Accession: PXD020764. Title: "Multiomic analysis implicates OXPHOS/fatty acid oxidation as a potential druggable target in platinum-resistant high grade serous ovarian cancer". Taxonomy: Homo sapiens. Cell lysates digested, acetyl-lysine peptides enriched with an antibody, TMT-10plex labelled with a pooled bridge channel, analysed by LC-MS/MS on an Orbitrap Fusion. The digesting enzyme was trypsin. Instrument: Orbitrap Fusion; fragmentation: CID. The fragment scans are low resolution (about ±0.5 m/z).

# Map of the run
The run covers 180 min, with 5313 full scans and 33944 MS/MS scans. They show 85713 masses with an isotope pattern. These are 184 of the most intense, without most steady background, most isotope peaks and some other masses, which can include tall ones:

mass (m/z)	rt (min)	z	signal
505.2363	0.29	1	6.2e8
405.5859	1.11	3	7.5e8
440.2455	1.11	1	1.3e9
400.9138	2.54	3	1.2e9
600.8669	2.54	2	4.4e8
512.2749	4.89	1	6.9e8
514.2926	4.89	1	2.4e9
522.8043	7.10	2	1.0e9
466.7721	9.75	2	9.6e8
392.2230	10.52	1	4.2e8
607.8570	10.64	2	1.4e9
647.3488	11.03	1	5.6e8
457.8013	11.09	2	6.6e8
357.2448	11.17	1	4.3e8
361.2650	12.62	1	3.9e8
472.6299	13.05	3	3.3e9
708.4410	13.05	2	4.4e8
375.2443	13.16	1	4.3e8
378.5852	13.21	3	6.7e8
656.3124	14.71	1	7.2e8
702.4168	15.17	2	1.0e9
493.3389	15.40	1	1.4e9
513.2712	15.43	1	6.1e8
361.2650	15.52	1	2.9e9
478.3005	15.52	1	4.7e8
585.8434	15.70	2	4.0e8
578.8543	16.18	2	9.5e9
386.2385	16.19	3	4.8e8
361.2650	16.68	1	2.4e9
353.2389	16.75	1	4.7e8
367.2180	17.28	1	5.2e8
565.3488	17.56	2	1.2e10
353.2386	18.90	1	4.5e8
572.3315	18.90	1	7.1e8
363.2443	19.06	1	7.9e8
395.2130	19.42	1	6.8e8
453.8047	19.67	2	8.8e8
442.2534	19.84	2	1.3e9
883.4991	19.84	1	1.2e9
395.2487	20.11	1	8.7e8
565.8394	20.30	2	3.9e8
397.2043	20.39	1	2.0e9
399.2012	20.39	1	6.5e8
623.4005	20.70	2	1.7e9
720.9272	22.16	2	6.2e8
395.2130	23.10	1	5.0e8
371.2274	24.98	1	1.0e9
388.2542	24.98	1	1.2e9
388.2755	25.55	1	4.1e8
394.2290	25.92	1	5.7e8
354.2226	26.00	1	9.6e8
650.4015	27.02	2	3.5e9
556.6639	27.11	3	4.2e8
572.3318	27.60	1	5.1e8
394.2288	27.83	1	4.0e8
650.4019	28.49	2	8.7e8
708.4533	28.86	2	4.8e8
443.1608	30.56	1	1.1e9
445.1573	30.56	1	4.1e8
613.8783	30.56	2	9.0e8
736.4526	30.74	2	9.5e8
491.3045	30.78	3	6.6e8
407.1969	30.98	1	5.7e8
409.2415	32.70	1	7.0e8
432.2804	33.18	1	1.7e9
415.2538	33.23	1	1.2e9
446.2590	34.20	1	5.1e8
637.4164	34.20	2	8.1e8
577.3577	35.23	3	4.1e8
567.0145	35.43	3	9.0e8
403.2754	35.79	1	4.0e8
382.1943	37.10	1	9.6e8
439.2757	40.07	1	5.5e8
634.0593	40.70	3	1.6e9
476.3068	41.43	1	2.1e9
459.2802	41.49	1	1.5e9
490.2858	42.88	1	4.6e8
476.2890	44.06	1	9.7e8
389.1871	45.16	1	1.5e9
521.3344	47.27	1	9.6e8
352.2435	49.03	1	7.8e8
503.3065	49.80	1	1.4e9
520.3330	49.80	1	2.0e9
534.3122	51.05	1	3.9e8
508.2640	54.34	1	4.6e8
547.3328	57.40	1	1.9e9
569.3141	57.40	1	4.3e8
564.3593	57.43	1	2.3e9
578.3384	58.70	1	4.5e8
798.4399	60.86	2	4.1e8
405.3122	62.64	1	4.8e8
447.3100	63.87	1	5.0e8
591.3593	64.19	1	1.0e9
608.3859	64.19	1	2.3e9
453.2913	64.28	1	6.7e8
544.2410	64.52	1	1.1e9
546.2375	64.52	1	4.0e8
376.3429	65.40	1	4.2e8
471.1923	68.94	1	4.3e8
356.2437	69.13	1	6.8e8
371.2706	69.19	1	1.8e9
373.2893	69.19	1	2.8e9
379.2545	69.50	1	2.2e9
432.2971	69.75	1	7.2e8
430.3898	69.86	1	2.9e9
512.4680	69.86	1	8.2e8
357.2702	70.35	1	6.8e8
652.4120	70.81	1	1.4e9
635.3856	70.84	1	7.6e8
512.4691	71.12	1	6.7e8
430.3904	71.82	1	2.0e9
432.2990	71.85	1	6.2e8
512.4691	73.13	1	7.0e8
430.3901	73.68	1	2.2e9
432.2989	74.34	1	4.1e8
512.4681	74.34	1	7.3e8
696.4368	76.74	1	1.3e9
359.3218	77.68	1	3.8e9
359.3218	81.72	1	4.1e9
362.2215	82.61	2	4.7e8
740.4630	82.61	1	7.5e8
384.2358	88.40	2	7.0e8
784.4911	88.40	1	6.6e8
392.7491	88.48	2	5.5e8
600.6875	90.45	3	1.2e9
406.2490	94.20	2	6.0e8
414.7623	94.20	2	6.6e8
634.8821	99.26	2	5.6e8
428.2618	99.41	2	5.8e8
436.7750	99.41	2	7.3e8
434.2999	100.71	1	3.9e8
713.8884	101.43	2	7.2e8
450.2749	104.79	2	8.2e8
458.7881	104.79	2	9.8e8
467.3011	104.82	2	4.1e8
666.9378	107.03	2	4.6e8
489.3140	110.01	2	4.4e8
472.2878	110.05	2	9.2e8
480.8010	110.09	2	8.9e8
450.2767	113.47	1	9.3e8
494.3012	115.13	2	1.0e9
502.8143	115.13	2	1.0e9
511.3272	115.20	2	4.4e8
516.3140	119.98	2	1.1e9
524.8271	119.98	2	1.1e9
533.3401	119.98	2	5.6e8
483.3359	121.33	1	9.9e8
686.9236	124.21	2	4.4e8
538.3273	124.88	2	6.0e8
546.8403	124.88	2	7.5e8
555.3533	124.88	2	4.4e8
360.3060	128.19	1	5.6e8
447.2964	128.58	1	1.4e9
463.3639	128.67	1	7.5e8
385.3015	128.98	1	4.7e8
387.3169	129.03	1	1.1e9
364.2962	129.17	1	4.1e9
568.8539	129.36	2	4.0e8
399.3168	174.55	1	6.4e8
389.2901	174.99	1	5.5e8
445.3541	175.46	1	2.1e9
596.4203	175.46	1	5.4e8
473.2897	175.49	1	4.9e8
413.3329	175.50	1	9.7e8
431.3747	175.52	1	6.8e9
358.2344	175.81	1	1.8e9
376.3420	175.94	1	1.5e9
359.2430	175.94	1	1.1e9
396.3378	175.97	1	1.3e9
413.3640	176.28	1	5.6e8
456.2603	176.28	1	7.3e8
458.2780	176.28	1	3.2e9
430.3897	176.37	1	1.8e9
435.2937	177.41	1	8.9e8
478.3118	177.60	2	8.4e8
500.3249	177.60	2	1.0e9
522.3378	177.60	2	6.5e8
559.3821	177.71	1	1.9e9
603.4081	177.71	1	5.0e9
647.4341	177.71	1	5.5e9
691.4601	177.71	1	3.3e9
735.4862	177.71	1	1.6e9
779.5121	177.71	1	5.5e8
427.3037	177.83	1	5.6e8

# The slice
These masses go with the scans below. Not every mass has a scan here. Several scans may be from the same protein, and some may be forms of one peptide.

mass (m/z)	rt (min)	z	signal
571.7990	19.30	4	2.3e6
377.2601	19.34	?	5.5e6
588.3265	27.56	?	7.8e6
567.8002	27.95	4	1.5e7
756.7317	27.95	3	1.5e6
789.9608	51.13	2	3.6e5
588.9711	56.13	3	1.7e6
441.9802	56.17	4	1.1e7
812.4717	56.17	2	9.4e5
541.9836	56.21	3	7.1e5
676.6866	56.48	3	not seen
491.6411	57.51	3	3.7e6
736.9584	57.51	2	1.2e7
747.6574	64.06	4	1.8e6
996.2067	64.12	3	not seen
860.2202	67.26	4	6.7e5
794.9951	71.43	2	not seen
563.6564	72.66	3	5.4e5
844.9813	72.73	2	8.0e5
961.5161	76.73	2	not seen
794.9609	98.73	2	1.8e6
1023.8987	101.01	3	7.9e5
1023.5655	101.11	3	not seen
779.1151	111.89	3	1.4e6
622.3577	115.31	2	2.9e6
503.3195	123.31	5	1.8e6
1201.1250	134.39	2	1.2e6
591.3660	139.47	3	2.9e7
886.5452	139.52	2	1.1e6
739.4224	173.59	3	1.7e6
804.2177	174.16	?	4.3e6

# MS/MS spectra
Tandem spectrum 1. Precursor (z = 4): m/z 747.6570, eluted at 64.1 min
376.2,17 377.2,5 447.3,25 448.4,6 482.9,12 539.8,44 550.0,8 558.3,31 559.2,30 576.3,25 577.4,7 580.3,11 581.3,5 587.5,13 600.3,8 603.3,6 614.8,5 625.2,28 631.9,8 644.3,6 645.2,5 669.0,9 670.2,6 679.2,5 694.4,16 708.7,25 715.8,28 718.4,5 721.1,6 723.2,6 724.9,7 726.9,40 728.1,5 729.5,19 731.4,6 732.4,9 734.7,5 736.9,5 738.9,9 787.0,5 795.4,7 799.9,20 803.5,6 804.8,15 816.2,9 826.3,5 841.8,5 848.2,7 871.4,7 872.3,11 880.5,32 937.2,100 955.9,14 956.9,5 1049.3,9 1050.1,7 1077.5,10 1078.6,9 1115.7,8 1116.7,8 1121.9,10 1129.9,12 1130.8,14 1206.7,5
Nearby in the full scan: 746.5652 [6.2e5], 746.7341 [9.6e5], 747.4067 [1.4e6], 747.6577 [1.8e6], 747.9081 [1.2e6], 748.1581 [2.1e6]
Assigned peaks: 376.2 -> y1 | 447.3 -> y2 | 576.3 -> y3 | 803.5 -> y5 | 1115.7 -> y8 | 614.8 -> y9^2 | 787.0 -> y12^2 | 955.9 -> y15^2 | 694.4 -> y17^3 | 580.3 -> b3 | 482.9 -> b7^2 | 1077.5 -> b8 | 539.8 -> b8^2 | 708.7 -> b11^2 | 816.2 -> b13^2 | 880.5 -> b14^2 | 937.2 -> b15^2 | 1121.9 -> b19^2 | 1206.7 -> b20^2 | 804.8 -> b20^3 | 729.5 -> y4-NH3 | 558.3 -> y8^2 or y3-H2O | 377.2 -> y1 13C | 448.4 -> y2 13C | 577.4 -> y3 13C | 581.3 -> b3 13C
Assignment: (tmt)-HNVPDDGLPLQSQQ(deam)LPQSGK(ac)EAK(tmt)
How sure: 20%
Other candidates: (tmt)-HNVPDDGLPLQSQ(deam)QLPQSGK(ac)EAK(tmt), 20%; (tmt)-HNVPDDGLPLQ(deam)SQQLPQSGK(ac)EAK(tmt), 20%; (tmt)-HNVPDDGLPLQSQQLPQSGK(ac)EAK(tmt) as its M+1 isotope, 15%

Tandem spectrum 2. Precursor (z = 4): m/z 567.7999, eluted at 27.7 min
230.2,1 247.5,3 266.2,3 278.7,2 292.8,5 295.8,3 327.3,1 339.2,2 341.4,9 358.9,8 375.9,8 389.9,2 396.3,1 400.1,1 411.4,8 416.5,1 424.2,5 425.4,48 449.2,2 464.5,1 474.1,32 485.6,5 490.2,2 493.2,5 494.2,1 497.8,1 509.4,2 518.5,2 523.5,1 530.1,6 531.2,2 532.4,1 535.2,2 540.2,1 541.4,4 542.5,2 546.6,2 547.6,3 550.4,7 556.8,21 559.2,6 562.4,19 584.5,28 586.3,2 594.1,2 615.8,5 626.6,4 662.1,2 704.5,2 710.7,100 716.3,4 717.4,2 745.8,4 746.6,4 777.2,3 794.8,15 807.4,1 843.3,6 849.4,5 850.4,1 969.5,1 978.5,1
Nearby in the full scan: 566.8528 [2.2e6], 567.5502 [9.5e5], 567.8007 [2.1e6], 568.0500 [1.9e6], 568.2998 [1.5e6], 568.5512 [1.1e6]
Assigned peaks: 716.3 -> y4 | 541.4 -> y7^2 | 710.7 -> y10^2 | 745.8 -> y11^2 | 794.8 -> y12^2 | 562.4 -> y13^3 | 424.2 -> b2 | 341.4 -> b4^2 | 849.4 -> b6 | 425.4 -> b6^2 | 474.1 -> y10^3 or b7^2 | 717.4 -> y4 13C | 850.4 -> b6 13C
Assignment: (tmt)-GHC(cam)PPAPAK(ac)PMHPENK(tmt)
How sure: 99%
Other candidates: none close

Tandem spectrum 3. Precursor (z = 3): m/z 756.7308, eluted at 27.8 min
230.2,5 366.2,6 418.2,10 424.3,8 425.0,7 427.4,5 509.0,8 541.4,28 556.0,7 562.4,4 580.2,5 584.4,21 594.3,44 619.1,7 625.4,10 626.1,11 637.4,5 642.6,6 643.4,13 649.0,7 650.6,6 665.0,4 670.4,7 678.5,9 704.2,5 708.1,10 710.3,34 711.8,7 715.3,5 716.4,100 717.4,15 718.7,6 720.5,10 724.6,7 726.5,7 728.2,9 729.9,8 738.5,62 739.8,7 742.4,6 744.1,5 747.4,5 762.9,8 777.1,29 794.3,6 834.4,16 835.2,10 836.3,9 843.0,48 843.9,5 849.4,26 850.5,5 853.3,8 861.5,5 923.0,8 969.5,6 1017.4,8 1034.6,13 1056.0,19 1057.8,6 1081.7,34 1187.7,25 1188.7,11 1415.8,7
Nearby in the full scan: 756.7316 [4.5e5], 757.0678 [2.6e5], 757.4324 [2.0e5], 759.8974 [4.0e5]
The same neutral mass as scan 2, in a different charge state and at about the same time. Recurring here: scan 2's b2, b6, y4, y7^2 and y10^2.
Assigned peaks: 716.4 -> y4 | 427.4 -> y5^2 | 1081.7 -> y7 | 541.4 -> y7^2 | 418.2 -> y8^3 | 710.3 -> y10^2 | 843.0 -> y13^2 | 923.0 -> y14^2 | 424.3 -> b2 | 584.4 -> b3 | 849.4 -> b6 | 1187.7 -> b9 | 594.3 -> b9^2 | 1415.8 -> b11 | 777.1 -> b12^2 | 717.4 -> y4 13C | 850.5 -> b6 13C | 1188.7 -> b9 13C
Assignment: (tmt)-GHC(cam)PPAPAK(ac)PMHPENK(tmt)
How sure: 99%
Other candidates: none close

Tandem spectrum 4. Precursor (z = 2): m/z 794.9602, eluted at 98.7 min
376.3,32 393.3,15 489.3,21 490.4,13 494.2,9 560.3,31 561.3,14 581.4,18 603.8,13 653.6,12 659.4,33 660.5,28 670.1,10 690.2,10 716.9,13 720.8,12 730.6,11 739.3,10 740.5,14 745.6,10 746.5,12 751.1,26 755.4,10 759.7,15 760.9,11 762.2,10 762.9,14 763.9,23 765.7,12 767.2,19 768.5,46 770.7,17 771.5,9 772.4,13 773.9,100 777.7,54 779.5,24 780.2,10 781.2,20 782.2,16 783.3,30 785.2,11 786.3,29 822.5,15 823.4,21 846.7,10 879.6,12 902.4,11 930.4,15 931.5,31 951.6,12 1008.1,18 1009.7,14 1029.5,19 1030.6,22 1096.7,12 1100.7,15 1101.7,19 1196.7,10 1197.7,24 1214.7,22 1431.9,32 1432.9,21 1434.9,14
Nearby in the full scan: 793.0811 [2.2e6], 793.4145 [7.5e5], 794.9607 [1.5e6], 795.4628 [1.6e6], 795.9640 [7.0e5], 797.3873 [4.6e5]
Assigned peaks: 376.3 -> y1 | 489.3 -> y2 | 560.3 -> y3 | 659.4 -> y4 | 822.5 -> y5 | 1196.7 -> y8 | 393.3 -> b1 | 494.2 -> b2 | 581.4 -> b3 | 767.2 -> b4 | 930.4 -> b5 | 1029.5 -> b6 | 1100.7 -> b7 | 561.3 -> y3 13C
Assignment: (tmt)-YTSWYVALK(tmt)
How sure: 99%
Other candidates: none close

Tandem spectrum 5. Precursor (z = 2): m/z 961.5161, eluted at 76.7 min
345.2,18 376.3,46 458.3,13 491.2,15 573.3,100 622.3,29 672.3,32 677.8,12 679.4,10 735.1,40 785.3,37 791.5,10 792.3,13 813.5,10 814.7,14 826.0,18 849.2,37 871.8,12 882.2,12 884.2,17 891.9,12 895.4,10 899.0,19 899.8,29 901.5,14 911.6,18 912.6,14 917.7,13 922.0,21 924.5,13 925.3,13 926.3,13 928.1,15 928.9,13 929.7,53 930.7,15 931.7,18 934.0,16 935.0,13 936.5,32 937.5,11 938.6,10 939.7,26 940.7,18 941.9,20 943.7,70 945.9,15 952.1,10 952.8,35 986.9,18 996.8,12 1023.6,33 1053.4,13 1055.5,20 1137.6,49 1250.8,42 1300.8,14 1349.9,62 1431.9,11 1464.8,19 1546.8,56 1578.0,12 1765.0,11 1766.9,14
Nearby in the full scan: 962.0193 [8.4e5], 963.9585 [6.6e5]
Assigned peaks: 376.3 -> y1 | 491.2 -> y2 | 622.3 -> y3 | 792.3 -> y4 | 849.2 -> y5 | 936.5 -> y6 | 1023.6 -> y7 | 1137.6 -> y8 | 1250.8 -> y9 | 1349.9 -> y10 | 1464.8 -> y11 | 1578.0 -> y12 | 345.2 -> b1 | 458.3 -> b2 | 573.3 -> b3 | 672.3 -> b4 | 785.3 -> b5 | 899.8 -> b6 | 1300.8 -> b10 | 1431.9 -> b11 | 1546.8 -> b12 | 1055.5 -> b8-H2O | 952.8 -> precursor-H2O^2 | 937.5 -> y6 13C
Assignment: (tmt)-DIDVLNSSGK(ac)MDK(tmt)
How sure: 99%
Other candidates: none close

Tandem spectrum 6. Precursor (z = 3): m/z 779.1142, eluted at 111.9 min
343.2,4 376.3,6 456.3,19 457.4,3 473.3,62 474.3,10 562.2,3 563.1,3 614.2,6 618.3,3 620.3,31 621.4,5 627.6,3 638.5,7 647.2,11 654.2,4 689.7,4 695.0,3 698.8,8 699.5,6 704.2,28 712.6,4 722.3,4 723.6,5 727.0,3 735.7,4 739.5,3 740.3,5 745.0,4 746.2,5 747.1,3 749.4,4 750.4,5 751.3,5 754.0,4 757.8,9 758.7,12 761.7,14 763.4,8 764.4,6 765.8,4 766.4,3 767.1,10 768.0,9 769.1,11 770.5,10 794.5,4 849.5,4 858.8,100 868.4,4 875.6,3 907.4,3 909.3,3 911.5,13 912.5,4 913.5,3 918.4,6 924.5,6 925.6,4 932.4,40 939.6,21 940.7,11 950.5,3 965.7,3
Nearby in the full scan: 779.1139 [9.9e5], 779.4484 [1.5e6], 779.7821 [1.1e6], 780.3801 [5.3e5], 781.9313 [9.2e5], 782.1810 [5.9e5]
Assigned peaks: 376.3 -> y1 | 473.3 -> y2 | 620.3 -> y3 | 911.5 -> y5 | 698.8 -> y10^2 | 343.2 -> b1 | 939.6 -> b6 | 858.8 -> b13^2 | 932.4 -> b14^2 | 647.2 -> b10-H2O^2 | 456.3 -> b2 or y2-NH3 | 474.3 -> y2 13C | 621.4 -> y3 13C | 912.5 -> y5 13C
Assignment: (tmt)-IIPSEK(ac)PSSTLQYFPK(tmt)
How sure: 99%
Other candidates: none close

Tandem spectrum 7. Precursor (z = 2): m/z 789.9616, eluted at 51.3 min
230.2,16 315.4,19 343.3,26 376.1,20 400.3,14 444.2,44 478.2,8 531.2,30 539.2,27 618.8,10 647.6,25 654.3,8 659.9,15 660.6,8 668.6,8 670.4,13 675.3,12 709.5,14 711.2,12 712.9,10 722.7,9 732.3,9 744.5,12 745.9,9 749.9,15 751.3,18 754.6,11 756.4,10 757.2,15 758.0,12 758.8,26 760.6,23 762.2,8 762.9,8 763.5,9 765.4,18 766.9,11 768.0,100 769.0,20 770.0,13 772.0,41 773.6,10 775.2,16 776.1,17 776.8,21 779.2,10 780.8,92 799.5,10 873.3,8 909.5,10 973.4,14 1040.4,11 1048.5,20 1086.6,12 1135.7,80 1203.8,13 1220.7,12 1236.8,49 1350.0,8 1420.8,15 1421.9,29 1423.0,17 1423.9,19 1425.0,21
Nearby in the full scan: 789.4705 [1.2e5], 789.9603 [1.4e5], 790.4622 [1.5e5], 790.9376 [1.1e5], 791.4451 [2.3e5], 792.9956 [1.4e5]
Assigned peaks: 376.1 -> y1 | 539.2 -> y2 | 709.5 -> y3 | 909.5 -> y5 | 1135.7 -> y7 | 1236.8 -> y8 | 618.8 -> y8^2 | 343.3 -> b1 | 444.2 -> b2 | 670.4 -> b4 | 799.5 -> b5 | 1203.8 -> b8 | 763.5 -> y4-NH3 | 315.4 -> a1
Assignment: (tmt)-ITPEEAK(ac)YK(tmt)
How sure: 99%
Other candidates: none close

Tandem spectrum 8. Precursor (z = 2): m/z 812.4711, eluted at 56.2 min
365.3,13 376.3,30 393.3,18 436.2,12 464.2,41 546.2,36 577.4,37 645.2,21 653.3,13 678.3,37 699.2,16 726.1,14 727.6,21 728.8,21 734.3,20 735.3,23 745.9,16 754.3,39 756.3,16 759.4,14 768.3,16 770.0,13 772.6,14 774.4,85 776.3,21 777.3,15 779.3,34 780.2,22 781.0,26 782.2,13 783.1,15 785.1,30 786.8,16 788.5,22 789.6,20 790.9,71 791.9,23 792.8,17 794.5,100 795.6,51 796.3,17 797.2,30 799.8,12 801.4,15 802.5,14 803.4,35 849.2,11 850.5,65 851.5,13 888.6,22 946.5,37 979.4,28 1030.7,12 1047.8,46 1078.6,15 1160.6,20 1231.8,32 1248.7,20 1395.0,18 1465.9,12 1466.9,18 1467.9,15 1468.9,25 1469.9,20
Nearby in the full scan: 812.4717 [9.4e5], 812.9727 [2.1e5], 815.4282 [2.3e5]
Assigned peaks: 376.3 -> y1 | 546.2 -> y2 | 645.2 -> y3 | 774.4 -> y4 | 946.5 -> y6 | 1047.8 -> y7 | 1160.6 -> y8 | 1231.8 -> y9 | 393.3 -> b1 | 464.2 -> b2 | 577.4 -> b3 | 678.3 -> b4 | 735.3 -> b5 | 850.5 -> b6 | 979.4 -> b7 | 1078.6 -> b8 | 1248.7 -> b9 | 365.3 -> a1 | 436.2 -> a2 | 803.4 -> precursor-H2O^2 | 851.5 -> b6 13C
Assignment: (tmt)-YALTGDEVK(ac)K(tmt)
How sure: 99%
Other candidates: none close

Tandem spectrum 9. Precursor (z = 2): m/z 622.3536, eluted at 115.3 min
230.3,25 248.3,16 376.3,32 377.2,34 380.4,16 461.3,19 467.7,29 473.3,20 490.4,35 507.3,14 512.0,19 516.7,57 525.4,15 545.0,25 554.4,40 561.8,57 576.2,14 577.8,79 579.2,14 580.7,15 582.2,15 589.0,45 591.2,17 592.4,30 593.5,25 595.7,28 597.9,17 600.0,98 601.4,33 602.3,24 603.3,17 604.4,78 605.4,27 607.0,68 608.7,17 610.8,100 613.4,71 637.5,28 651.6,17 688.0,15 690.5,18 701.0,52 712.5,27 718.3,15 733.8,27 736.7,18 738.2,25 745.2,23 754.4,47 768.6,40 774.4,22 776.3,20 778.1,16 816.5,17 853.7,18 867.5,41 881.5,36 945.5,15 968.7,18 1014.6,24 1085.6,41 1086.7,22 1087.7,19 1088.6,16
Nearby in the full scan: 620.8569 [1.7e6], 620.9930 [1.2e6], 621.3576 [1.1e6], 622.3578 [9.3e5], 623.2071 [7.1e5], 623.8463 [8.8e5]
Assigned peaks: 754.4 -> y6 | 867.5 -> y7 | 377.2 -> b1 | 490.4 -> b2 | 637.5 -> b3 | 768.6 -> b4 | 881.5 -> b5 | 968.7 -> b6 | 613.4 -> precursor-H2O^2
Assignment: (tmt)-FIFMLSTR
How sure: 90%
Other candidates: none close

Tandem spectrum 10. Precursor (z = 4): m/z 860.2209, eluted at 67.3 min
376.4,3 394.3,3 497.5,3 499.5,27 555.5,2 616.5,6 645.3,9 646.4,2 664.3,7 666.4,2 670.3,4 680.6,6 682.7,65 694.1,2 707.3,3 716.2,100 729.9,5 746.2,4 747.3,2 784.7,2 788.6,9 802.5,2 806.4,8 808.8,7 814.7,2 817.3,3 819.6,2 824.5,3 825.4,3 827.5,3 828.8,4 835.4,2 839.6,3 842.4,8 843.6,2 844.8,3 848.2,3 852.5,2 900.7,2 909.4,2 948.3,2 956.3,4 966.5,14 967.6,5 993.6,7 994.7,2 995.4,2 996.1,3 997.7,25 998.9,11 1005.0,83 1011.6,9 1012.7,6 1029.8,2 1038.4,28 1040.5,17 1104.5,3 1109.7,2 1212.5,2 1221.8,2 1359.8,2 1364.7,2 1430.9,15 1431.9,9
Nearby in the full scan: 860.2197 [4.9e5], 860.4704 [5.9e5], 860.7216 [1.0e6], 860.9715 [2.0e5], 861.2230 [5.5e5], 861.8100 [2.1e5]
Assigned peaks: 376.4 -> y1 | 900.7 -> y6 | 997.7 -> y7 | 499.5 -> y7^2 | 682.7 -> y11^2 | 956.3 -> y16^2 | 1005.0 -> y17^2 | 1040.5 -> y18^2 | 1104.5 -> y19^2 | 909.4 -> b9 | 966.5 -> b10 | 1359.8 -> b14 | 1430.9 -> b15 | 1038.4 -> b21^2 | 716.2 -> y4 or b15^2 | 967.6 -> b10 13C | 998.9 -> y7 13C | 1431.9 -> b15 13C
Assignment: (tmt)-GPPGGAGEGGPPAQAPPPPQQPPTAPPSGLK(ac)K(tmt)
How sure: 99%
Other candidates: none close

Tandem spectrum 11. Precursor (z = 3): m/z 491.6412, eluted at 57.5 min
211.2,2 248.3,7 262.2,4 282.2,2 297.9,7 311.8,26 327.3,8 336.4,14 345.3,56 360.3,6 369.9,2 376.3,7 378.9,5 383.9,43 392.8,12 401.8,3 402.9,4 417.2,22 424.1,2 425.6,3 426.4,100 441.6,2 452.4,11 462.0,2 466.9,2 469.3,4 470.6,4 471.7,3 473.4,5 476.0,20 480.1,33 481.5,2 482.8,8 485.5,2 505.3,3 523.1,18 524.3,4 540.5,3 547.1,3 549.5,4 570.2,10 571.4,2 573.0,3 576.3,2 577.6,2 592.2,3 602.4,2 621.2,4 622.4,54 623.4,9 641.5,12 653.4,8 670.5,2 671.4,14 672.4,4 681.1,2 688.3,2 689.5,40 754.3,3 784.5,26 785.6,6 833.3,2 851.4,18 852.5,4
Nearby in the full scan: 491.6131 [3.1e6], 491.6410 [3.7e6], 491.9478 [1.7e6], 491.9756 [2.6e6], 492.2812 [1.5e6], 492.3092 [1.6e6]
Assigned peaks: 376.3 -> y1 | 505.3 -> y2 | 592.2 -> y3 | 689.5 -> y4 | 345.3 -> y4^2 | 401.8 -> y5^2 | 452.4 -> y6^2 | 570.2 -> b3 | 671.4 -> b4 | 784.5 -> b5 | 549.5 -> b8^2 | 383.9 -> b5-H2O^2 | 476.0 -> b7-H2O^2 | 336.4 -> b4^2 or y4-H2O^2 | 392.8 -> b5^2 or y5-H2O^2 | 571.4 -> b3 13C | 672.4 -> b4 13C | 785.6 -> b5 13C
Assignment: (tmt)-IGK(ac)TLPSEK(tmt)
How sure: 99%
Other candidates: none close

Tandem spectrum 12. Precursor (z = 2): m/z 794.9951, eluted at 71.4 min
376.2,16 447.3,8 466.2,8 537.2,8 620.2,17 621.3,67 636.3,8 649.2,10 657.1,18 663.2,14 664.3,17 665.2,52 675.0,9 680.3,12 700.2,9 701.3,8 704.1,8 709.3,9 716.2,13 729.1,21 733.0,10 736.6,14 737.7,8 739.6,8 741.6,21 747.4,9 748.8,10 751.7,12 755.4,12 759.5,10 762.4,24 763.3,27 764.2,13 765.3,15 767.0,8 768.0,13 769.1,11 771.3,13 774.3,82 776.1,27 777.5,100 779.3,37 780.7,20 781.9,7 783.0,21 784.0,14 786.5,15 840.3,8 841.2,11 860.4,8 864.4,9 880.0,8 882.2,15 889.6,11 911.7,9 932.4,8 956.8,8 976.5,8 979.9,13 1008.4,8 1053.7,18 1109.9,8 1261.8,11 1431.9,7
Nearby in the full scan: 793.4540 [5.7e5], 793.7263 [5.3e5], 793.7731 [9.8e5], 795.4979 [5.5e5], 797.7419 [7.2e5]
Assigned peaks: 376.2 -> y1 | 663.2 -> y4 | 776.1 -> y5 | 889.6 -> y6 | 466.2 -> b2 | 537.2 -> b3 | 700.2 -> b4
Assignment: (tmt)-VHAYIISSLK(tmt)
How sure: 90%
Other candidates: none close

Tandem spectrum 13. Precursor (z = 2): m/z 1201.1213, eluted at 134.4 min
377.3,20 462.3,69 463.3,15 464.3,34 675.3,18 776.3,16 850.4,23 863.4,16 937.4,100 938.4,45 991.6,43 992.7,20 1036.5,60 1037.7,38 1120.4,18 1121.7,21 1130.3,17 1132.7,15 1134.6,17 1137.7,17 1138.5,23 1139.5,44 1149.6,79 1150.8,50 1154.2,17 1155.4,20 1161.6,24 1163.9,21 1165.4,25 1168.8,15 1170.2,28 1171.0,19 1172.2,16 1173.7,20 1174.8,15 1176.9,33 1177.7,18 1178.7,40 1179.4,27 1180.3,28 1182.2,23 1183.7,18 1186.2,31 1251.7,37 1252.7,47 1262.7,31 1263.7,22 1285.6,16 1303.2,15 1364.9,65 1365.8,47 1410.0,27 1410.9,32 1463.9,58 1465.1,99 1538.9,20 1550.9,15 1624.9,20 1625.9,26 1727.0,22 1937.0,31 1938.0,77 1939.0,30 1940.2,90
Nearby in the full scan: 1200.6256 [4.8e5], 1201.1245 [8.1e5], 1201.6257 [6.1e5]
Assigned peaks: 462.3 -> y4 | 850.4 -> y7 | 937.4 -> y8 | 1036.5 -> y9 | 1149.6 -> y10 | 1262.7 -> y11 | 1410.0 -> y12 | 1624.9 -> y14 | 1937.0 -> y17 | 377.3 -> b1 | 464.3 -> b2 | 675.3 -> b4 | 776.3 -> b5 | 863.4 -> b6 | 991.6 -> b7 | 1138.5 -> b8 | 1251.7 -> b9 | 1364.9 -> b10 | 1463.9 -> b11 | 1550.9 -> b12 | 1939.0 -> b15 | 1132.7 -> y10-NH3 | 1121.7 -> b8-NH3 | 463.3 -> y4 13C | 938.4 -> y8 13C | 992.7 -> b7 13C | 1037.7 -> y9 13C | 1263.7 -> y11 13C | 1365.8 -> b10 13C
Assignment: (tmt)-FSPNTSQFLLVSSWDTSVR as its M+1 isotope
How sure: 85%
Other candidates: none close

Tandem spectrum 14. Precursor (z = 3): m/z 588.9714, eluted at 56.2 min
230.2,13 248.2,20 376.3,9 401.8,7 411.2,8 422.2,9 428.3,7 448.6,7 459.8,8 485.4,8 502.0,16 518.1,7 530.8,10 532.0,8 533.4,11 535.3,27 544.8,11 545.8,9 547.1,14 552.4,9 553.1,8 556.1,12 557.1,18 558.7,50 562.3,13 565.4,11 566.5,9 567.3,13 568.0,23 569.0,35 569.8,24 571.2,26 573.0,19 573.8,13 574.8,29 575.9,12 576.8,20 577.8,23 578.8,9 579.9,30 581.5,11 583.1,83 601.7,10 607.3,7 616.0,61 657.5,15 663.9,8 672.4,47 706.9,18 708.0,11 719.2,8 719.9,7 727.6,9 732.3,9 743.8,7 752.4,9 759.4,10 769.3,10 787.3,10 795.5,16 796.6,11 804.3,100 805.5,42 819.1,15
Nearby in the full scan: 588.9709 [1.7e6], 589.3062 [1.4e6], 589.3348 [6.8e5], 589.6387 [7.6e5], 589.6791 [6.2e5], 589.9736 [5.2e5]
Assigned peaks: 422.2 -> y3 | 535.3 -> y4 | 485.4 -> b2 | 616.0 -> b8^2 | 752.4 -> b10^2 | 518.1 -> y4-NH3 | 672.4 -> y5 or b9^2 | 583.1 -> precursor-H2O^3
Assignment: (tmt)-VRPGFC(cam)FHLC(cam)SR
How sure: 99%
Other candidates: none close

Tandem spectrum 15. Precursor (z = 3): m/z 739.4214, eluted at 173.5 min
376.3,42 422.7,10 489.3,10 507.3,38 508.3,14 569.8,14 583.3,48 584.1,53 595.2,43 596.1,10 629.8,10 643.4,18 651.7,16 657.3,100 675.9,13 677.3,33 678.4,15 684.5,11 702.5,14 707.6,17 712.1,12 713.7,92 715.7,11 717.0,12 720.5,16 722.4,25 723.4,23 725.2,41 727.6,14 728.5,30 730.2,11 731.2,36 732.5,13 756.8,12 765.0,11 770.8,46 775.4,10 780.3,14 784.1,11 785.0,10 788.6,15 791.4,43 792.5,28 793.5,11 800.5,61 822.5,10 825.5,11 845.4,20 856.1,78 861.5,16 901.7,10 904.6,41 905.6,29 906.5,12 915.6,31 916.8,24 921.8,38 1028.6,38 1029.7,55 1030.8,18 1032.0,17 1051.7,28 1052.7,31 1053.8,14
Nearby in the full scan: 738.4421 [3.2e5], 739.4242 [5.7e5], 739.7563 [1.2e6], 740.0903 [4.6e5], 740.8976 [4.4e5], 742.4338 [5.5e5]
Assigned peaks: 376.3 -> y1 | 507.3 -> y2 | 677.3 -> y3 | 791.4 -> y4 | 904.6 -> y5 | 1051.7 -> y6 | 595.2 -> y7^2 | 651.7 -> y8^2 | 731.2 -> b5 | 915.6 -> b7 | 1028.6 -> b8 | 583.3 -> b9^2 | 657.3 -> b10^2 | 713.7 -> b11^2 | 770.8 -> b12^2 | 489.3 -> y2-H2O | 508.3 -> y2 13C | 678.4 -> y3 13C | 792.5 -> y4 13C | 905.6 -> y5 13C
Assignment: (tmt)-DALSDLALHFLNK(ac)MK(tmt)
How sure: 99%
Other candidates: none close

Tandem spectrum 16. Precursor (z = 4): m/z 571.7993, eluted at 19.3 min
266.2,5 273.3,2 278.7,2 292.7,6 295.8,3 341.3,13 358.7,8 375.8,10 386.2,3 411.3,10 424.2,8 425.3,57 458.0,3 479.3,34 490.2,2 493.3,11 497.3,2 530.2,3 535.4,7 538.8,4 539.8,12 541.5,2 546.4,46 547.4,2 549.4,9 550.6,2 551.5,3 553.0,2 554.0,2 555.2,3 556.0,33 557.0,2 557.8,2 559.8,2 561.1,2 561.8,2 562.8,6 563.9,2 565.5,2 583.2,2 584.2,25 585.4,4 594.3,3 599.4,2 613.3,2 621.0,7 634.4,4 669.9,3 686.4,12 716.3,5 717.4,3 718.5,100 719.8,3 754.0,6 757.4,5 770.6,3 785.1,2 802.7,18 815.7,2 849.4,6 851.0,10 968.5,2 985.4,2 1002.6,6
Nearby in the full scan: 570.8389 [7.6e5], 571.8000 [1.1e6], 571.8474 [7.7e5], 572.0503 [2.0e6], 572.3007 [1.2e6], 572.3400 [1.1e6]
Relative to scan 3, the neutral mass is about 16.00 Da heavier. Shared peaks include that scan's b2, b3, b6 and b9^2. Moved by the same mass, divided by the ion's charge: that scan's y7^2 to 549.4, y10^2 to 718.5, y13^2 to 851.0.
Assigned peaks: 490.2 -> y2 | 358.7 -> y4^2 | 549.4 -> y7^2 | 669.9 -> y9^2 | 718.5 -> y10^2 | 479.3 -> y10^3 | 754.0 -> y11^2 | 802.7 -> y12^2 | 851.0 -> y13^2 | 424.2 -> b2 | 584.2 -> b3 | 341.3 -> b4^2 | 849.4 -> b6 | 425.3 -> b6^2 | 594.3 -> b9^2 | 556.0 -> b13^3 or a3 | 585.4 -> b3 13C
Assignment: (tmt)-GHC(cam)PPAPAK(ac)PM(ox)HPENK(tmt)
How sure: 99%
Other candidates: none close

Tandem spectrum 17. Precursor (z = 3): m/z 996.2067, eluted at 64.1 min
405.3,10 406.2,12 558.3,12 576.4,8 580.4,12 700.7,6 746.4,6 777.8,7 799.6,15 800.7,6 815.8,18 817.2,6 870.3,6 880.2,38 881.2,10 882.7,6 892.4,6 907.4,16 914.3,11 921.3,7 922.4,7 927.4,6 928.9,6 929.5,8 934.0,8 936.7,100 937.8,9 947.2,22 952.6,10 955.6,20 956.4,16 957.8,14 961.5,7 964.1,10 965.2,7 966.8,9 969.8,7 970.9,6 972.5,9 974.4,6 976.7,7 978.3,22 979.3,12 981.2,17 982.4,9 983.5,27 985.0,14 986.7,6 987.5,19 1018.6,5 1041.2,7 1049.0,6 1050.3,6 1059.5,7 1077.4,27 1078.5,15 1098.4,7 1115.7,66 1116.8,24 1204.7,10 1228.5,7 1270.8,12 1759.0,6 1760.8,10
Assigned peaks: 576.4 -> y3 | 746.4 -> y4 | 1018.6 -> y7 | 1115.7 -> y8 | 1228.5 -> y9 | 955.6 -> y15^2 | 1098.4 -> y18^2 | 580.4 -> b3 | 907.4 -> b6 | 1077.4 -> b8 | 815.8 -> b13^2 | 1759.0 -> b14 | 880.2 -> b14^2 | 936.7 -> b15^2 | 985.0 -> b16^2 | 1049.0 -> b17^2 | 1270.8 -> b21^2 | 1059.5 -> b8-H2O | 927.4 -> b15-H2O^2 | 558.3 -> y3-H2O or y8^2 | 1078.5 -> b8 13C | 1116.8 -> y8 13C
Assignment: (tmt)-HNVPDDGLPLQSQQLPQSGK(ac)EAK(tmt)
How sure: 99%
Other candidates: none close

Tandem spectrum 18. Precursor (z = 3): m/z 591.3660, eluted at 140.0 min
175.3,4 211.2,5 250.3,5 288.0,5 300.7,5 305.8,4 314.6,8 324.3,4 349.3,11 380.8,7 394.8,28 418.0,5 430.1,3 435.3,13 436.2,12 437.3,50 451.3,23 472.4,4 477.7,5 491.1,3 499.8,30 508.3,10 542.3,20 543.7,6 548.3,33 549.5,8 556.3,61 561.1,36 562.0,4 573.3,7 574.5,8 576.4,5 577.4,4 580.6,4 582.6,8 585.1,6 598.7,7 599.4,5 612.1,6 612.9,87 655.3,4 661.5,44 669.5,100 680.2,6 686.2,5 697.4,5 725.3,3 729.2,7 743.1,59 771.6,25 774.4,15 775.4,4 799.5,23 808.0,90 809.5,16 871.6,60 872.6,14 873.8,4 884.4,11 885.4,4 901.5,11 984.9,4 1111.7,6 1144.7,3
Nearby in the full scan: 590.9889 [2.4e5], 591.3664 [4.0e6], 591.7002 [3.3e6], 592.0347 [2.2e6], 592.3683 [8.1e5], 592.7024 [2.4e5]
Assigned peaks: 175.3 -> y1 | 435.3 -> y3 | 548.3 -> y4 | 661.5 -> y5 | 774.4 -> y6 | 871.6 -> y7 | 984.9 -> y8 | 1144.7 -> y9 | 250.3 -> b2^2 | 314.6 -> b3^2 | 394.8 -> b4^2 | 901.5 -> b5 | 451.3 -> b5^2 | 499.8 -> b6^2 | 1111.7 -> b7 | 556.3 -> b7^2 | 612.9 -> b8^2 | 669.5 -> b9^2 | 743.1 -> b10^2 | 799.5 -> b11^2 | 884.4 -> b5-NH3 | 775.4 -> y6 13C | 872.6 -> y7 13C | 885.4 -> b5-NH3 13C
Assignment: (tmt)-LREC(cam)LPLIIFLR
How sure: 99%
Other candidates: none close

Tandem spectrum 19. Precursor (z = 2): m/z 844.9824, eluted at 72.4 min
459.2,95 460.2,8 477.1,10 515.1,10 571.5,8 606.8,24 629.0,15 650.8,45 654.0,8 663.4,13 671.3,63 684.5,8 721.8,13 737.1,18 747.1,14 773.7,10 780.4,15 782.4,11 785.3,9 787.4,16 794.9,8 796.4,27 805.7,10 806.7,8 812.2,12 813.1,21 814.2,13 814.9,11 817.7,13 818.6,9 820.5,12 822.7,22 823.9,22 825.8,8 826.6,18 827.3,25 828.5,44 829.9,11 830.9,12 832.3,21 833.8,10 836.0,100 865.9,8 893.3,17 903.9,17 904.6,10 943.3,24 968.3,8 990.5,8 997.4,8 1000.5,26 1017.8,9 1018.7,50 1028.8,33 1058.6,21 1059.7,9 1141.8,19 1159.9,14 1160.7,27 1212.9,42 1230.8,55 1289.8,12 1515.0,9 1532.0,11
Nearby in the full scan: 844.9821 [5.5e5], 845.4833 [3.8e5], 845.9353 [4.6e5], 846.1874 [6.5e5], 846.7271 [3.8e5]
Assigned peaks: 796.4 -> y6 | 968.3 -> y8 | 893.3 -> b7 | 1289.8 -> b10 | 836.0 -> precursor-H2O^2
Assignment: (tmt)-SGYLAGDK(ac)LLPQR
How sure: 85%
Other candidates: none close

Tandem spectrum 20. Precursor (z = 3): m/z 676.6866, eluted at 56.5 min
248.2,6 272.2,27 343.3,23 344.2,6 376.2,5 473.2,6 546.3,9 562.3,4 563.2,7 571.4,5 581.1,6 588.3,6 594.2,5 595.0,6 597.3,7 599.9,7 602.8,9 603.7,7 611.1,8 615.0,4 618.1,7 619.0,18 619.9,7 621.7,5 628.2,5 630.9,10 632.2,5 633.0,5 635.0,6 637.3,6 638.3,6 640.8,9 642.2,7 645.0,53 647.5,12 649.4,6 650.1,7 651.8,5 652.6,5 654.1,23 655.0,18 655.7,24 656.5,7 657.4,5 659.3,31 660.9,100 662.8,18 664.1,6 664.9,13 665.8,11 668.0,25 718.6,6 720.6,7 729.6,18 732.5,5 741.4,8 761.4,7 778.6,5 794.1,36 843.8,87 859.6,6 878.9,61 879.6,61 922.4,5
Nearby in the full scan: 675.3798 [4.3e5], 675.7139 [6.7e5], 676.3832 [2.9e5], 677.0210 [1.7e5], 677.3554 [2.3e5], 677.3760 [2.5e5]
Assigned peaks: 272.2 -> y2 | 343.3 -> y3 | 571.4 -> y5 | 741.4 -> y6 | 588.3 -> b4 | 729.6 -> b12^2 | 794.1 -> b13^2 | 843.8 -> b14^2 | 878.9 -> b15^2
Assignment: (tmt)-EAGTPSLDSEAK(ac)EVAPR
How sure: 90%
Other candidates: none close

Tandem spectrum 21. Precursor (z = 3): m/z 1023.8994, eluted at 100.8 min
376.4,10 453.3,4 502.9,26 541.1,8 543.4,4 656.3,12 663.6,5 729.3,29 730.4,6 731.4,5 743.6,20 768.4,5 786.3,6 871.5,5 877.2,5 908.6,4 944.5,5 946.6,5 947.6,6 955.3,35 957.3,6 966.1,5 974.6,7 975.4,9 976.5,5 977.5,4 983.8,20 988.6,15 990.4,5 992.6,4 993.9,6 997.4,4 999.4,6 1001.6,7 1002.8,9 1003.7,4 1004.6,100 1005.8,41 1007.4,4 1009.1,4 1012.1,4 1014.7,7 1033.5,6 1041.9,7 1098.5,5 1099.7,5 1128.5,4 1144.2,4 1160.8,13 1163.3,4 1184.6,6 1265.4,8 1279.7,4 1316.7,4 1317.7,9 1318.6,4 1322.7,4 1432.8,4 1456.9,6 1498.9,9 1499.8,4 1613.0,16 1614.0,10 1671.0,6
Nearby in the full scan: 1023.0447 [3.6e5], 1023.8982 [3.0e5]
Assigned peaks: 376.4 -> y1 | 663.6 -> y4 | 1004.6 -> y7 | 502.9 -> y7^2 | 1160.8 -> y9 | 1456.9 -> y12 | 729.3 -> y12^2 | 786.3 -> y13^2 | 1014.7 -> y17^2 | 543.4 -> b3 | 656.3 -> b4 | 743.6 -> b5 | 1128.5 -> b9 | 1498.9 -> b12 | 1613.0 -> b13 | 955.3 -> b16^2 | 983.8 -> b17^2 | 1499.8 -> b12 13C | 1614.0 -> b13 13C
Assignment: (tmt)-ANQISPSNSSLK(ac)NPQAGVPPFSSLK(tmt) as its M+1 isotope
How sure: 95%
Other candidates: none close

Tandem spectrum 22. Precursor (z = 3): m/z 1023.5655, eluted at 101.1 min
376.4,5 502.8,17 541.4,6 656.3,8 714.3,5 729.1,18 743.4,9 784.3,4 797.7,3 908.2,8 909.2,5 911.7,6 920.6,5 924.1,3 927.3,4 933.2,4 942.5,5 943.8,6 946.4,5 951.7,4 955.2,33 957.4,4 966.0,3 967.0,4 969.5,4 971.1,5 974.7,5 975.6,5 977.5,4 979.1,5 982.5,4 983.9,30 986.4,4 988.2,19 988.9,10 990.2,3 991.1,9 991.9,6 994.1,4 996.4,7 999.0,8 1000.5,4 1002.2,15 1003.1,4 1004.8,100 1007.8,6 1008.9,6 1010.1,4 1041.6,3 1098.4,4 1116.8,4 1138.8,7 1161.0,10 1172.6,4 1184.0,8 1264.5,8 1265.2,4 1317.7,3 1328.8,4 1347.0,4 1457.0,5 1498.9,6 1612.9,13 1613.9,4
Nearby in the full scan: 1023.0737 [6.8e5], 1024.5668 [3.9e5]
Assigned peaks: 376.4 -> y1 | 1004.8 -> y7 | 502.8 -> y7^2 | 1161.0 -> y9 | 1457.0 -> y12 | 729.1 -> y12^2 | 971.1 -> y16^2 | 656.3 -> b4 | 743.4 -> b5 | 1041.6 -> b8 | 1328.8 -> b11 | 1498.9 -> b12 | 1612.9 -> b13 | 955.2 -> b16^2 | 983.9 -> b17^2 | 1613.9 -> b13 13C
Assignment: (tmt)-ANQISPSNSSLK(ac)NPQAGVPPFSSLK(tmt)
How sure: 99%
Other candidates: none close

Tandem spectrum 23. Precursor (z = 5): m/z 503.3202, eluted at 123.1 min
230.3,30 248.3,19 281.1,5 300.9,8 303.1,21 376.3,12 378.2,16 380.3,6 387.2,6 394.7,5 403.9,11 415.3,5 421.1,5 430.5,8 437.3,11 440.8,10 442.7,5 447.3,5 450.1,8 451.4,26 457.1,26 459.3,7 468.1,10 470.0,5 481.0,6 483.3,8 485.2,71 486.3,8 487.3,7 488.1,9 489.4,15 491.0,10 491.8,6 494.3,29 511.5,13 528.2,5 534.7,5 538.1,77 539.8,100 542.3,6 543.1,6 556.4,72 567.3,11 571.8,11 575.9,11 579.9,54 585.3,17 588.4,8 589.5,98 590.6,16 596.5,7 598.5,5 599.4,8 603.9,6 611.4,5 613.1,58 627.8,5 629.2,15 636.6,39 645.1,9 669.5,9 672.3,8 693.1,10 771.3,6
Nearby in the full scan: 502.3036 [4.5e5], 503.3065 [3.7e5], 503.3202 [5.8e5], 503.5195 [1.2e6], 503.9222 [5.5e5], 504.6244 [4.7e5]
Compared with scan 18, this peptide measures about 740.49 Da heavier. The peaks in common include that scan's b5^2, b7^2, b8^2 and b9^2.
Assigned peaks: 376.3 -> y1 | 489.4 -> y2 | 588.4 -> y7^2 | 645.1 -> y8^2 | 468.1 -> y9^3 | 538.1 -> y11^3 | 575.9 -> y12^3 | 451.4 -> b5^2 | 556.4 -> b7^2 | 613.1 -> b8^2 | 669.5 -> b9^2 | 611.4 -> b3-NH3
Assignment: (tmt)-LREC(cam)LPLIIFLRNRLK(tmt)
How sure: 99%
Other candidates: none close

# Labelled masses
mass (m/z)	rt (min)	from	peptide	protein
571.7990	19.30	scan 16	(tmt)-GHC(cam)PPAPAK(ac)PM(ox)HPENK(tmt)	BCL9L
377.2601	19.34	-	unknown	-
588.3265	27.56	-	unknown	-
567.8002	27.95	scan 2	(tmt)-GHC(cam)PPAPAK(ac)PMHPENK(tmt)	BCL9L
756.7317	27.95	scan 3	(tmt)-GHC(cam)PPAPAK(ac)PMHPENK(tmt)	BCL9L
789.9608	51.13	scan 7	(tmt)-ITPEEAK(ac)YK(tmt)	RPS4X
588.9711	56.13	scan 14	(tmt)-VRPGFC(cam)FHLC(cam)SR	DHX9
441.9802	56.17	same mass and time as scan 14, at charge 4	(tmt)-VRPGFC(cam)FHLC(cam)SR	DHX9
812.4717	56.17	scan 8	(tmt)-YALTGDEVK(ac)K(tmt)	RPS4X (or a close relative)
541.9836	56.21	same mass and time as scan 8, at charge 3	(tmt)-YALTGDEVK(ac)K(tmt)	RPS4X (or a close relative)
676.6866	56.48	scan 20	(tmt)-EAGTPSLDSEAK(ac)EVAPR	BCL9L
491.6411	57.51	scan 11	(tmt)-IGK(ac)TLPSEK(tmt)	ZNF638
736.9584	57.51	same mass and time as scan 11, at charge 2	(tmt)-IGK(ac)TLPSEK(tmt)	ZNF638
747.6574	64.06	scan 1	(tmt)-HNVPDDGLPLQSQQ(deam)LPQSGK(ac)EAK(tmt) (only a guess)	TFIP11, if the peptide is right
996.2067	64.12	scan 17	(tmt)-HNVPDDGLPLQSQQLPQSGK(ac)EAK(tmt)	TFIP11
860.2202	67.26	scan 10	(tmt)-GPPGGAGEGGPPAQAPPPPQQPPTAPPSGLK(ac)K(tmt)	BCL9L
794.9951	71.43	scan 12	(tmt)-VHAYIISSLK(tmt)	EHD3 (or a close relative)
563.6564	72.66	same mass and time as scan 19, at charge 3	(tmt)-SGYLAGDK(ac)LLPQR	MSN
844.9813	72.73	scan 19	(tmt)-SGYLAGDK(ac)LLPQR	MSN
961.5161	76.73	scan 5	(tmt)-DIDVLNSSGK(ac)MDK(tmt)	SMARCA1
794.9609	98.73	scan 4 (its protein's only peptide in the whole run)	(tmt)-YTSWYVALK(tmt)	FGF2 (rests on one peptide)
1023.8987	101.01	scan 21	(tmt)-ANQISPSNSSLK(ac)NPQAGVPPFSSLK(tmt) as its M+1 isotope	BCL9L
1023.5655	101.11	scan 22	(tmt)-ANQISPSNSSLK(ac)NPQAGVPPFSSLK(tmt)	BCL9L
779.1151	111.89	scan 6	(tmt)-IIPSEK(ac)PSSTLQYFPK(tmt)	BCL9L
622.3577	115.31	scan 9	(tmt)-FIFMLSTR	SMARCA1
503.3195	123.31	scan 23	(tmt)-LREC(cam)LPLIIFLRNRLK(tmt)	RPS4X
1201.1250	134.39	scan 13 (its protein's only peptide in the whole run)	(tmt)-FSPNTSQFLLVSSWDTSVR as its M+1 isotope	BUB3 (rests on one peptide)
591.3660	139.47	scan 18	(tmt)-LREC(cam)LPLIIFLR	RPS4X
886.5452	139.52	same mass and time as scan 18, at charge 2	(tmt)-LREC(cam)LPLIIFLR	RPS4X
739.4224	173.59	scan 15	(tmt)-DALSDLALHFLNK(ac)MK(tmt)	CCT4
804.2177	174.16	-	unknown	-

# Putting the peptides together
- Scans 2, 3, 6, 10, 16, 20, 21 and 22: 5 peptides of B-cell CLL/lymphoma 9-like protein (BCL9L, Q86UU0). These scans cover residues 28-43, 84-108, 126-142, 433-464 and 1329-1344 of its 1499 residues.
- Scans 5 and 9: 2 peptides of SWI/SNF-related matrix-associated actin-dependent regulator of chromatin subfamily A member 1 (SMARCA1, P28370). These scans cover residues 434-446 and 556-563 of its 1042 residues.
- Scans 7, 8, 18 and 23: 4 peptides of Small ribosomal subunit protein eS4, X isoform (RPS4X, P62701). These scans cover residues 38-63 and 114-122 of its 263 residues. 1 of the peptides could also come from a close relative.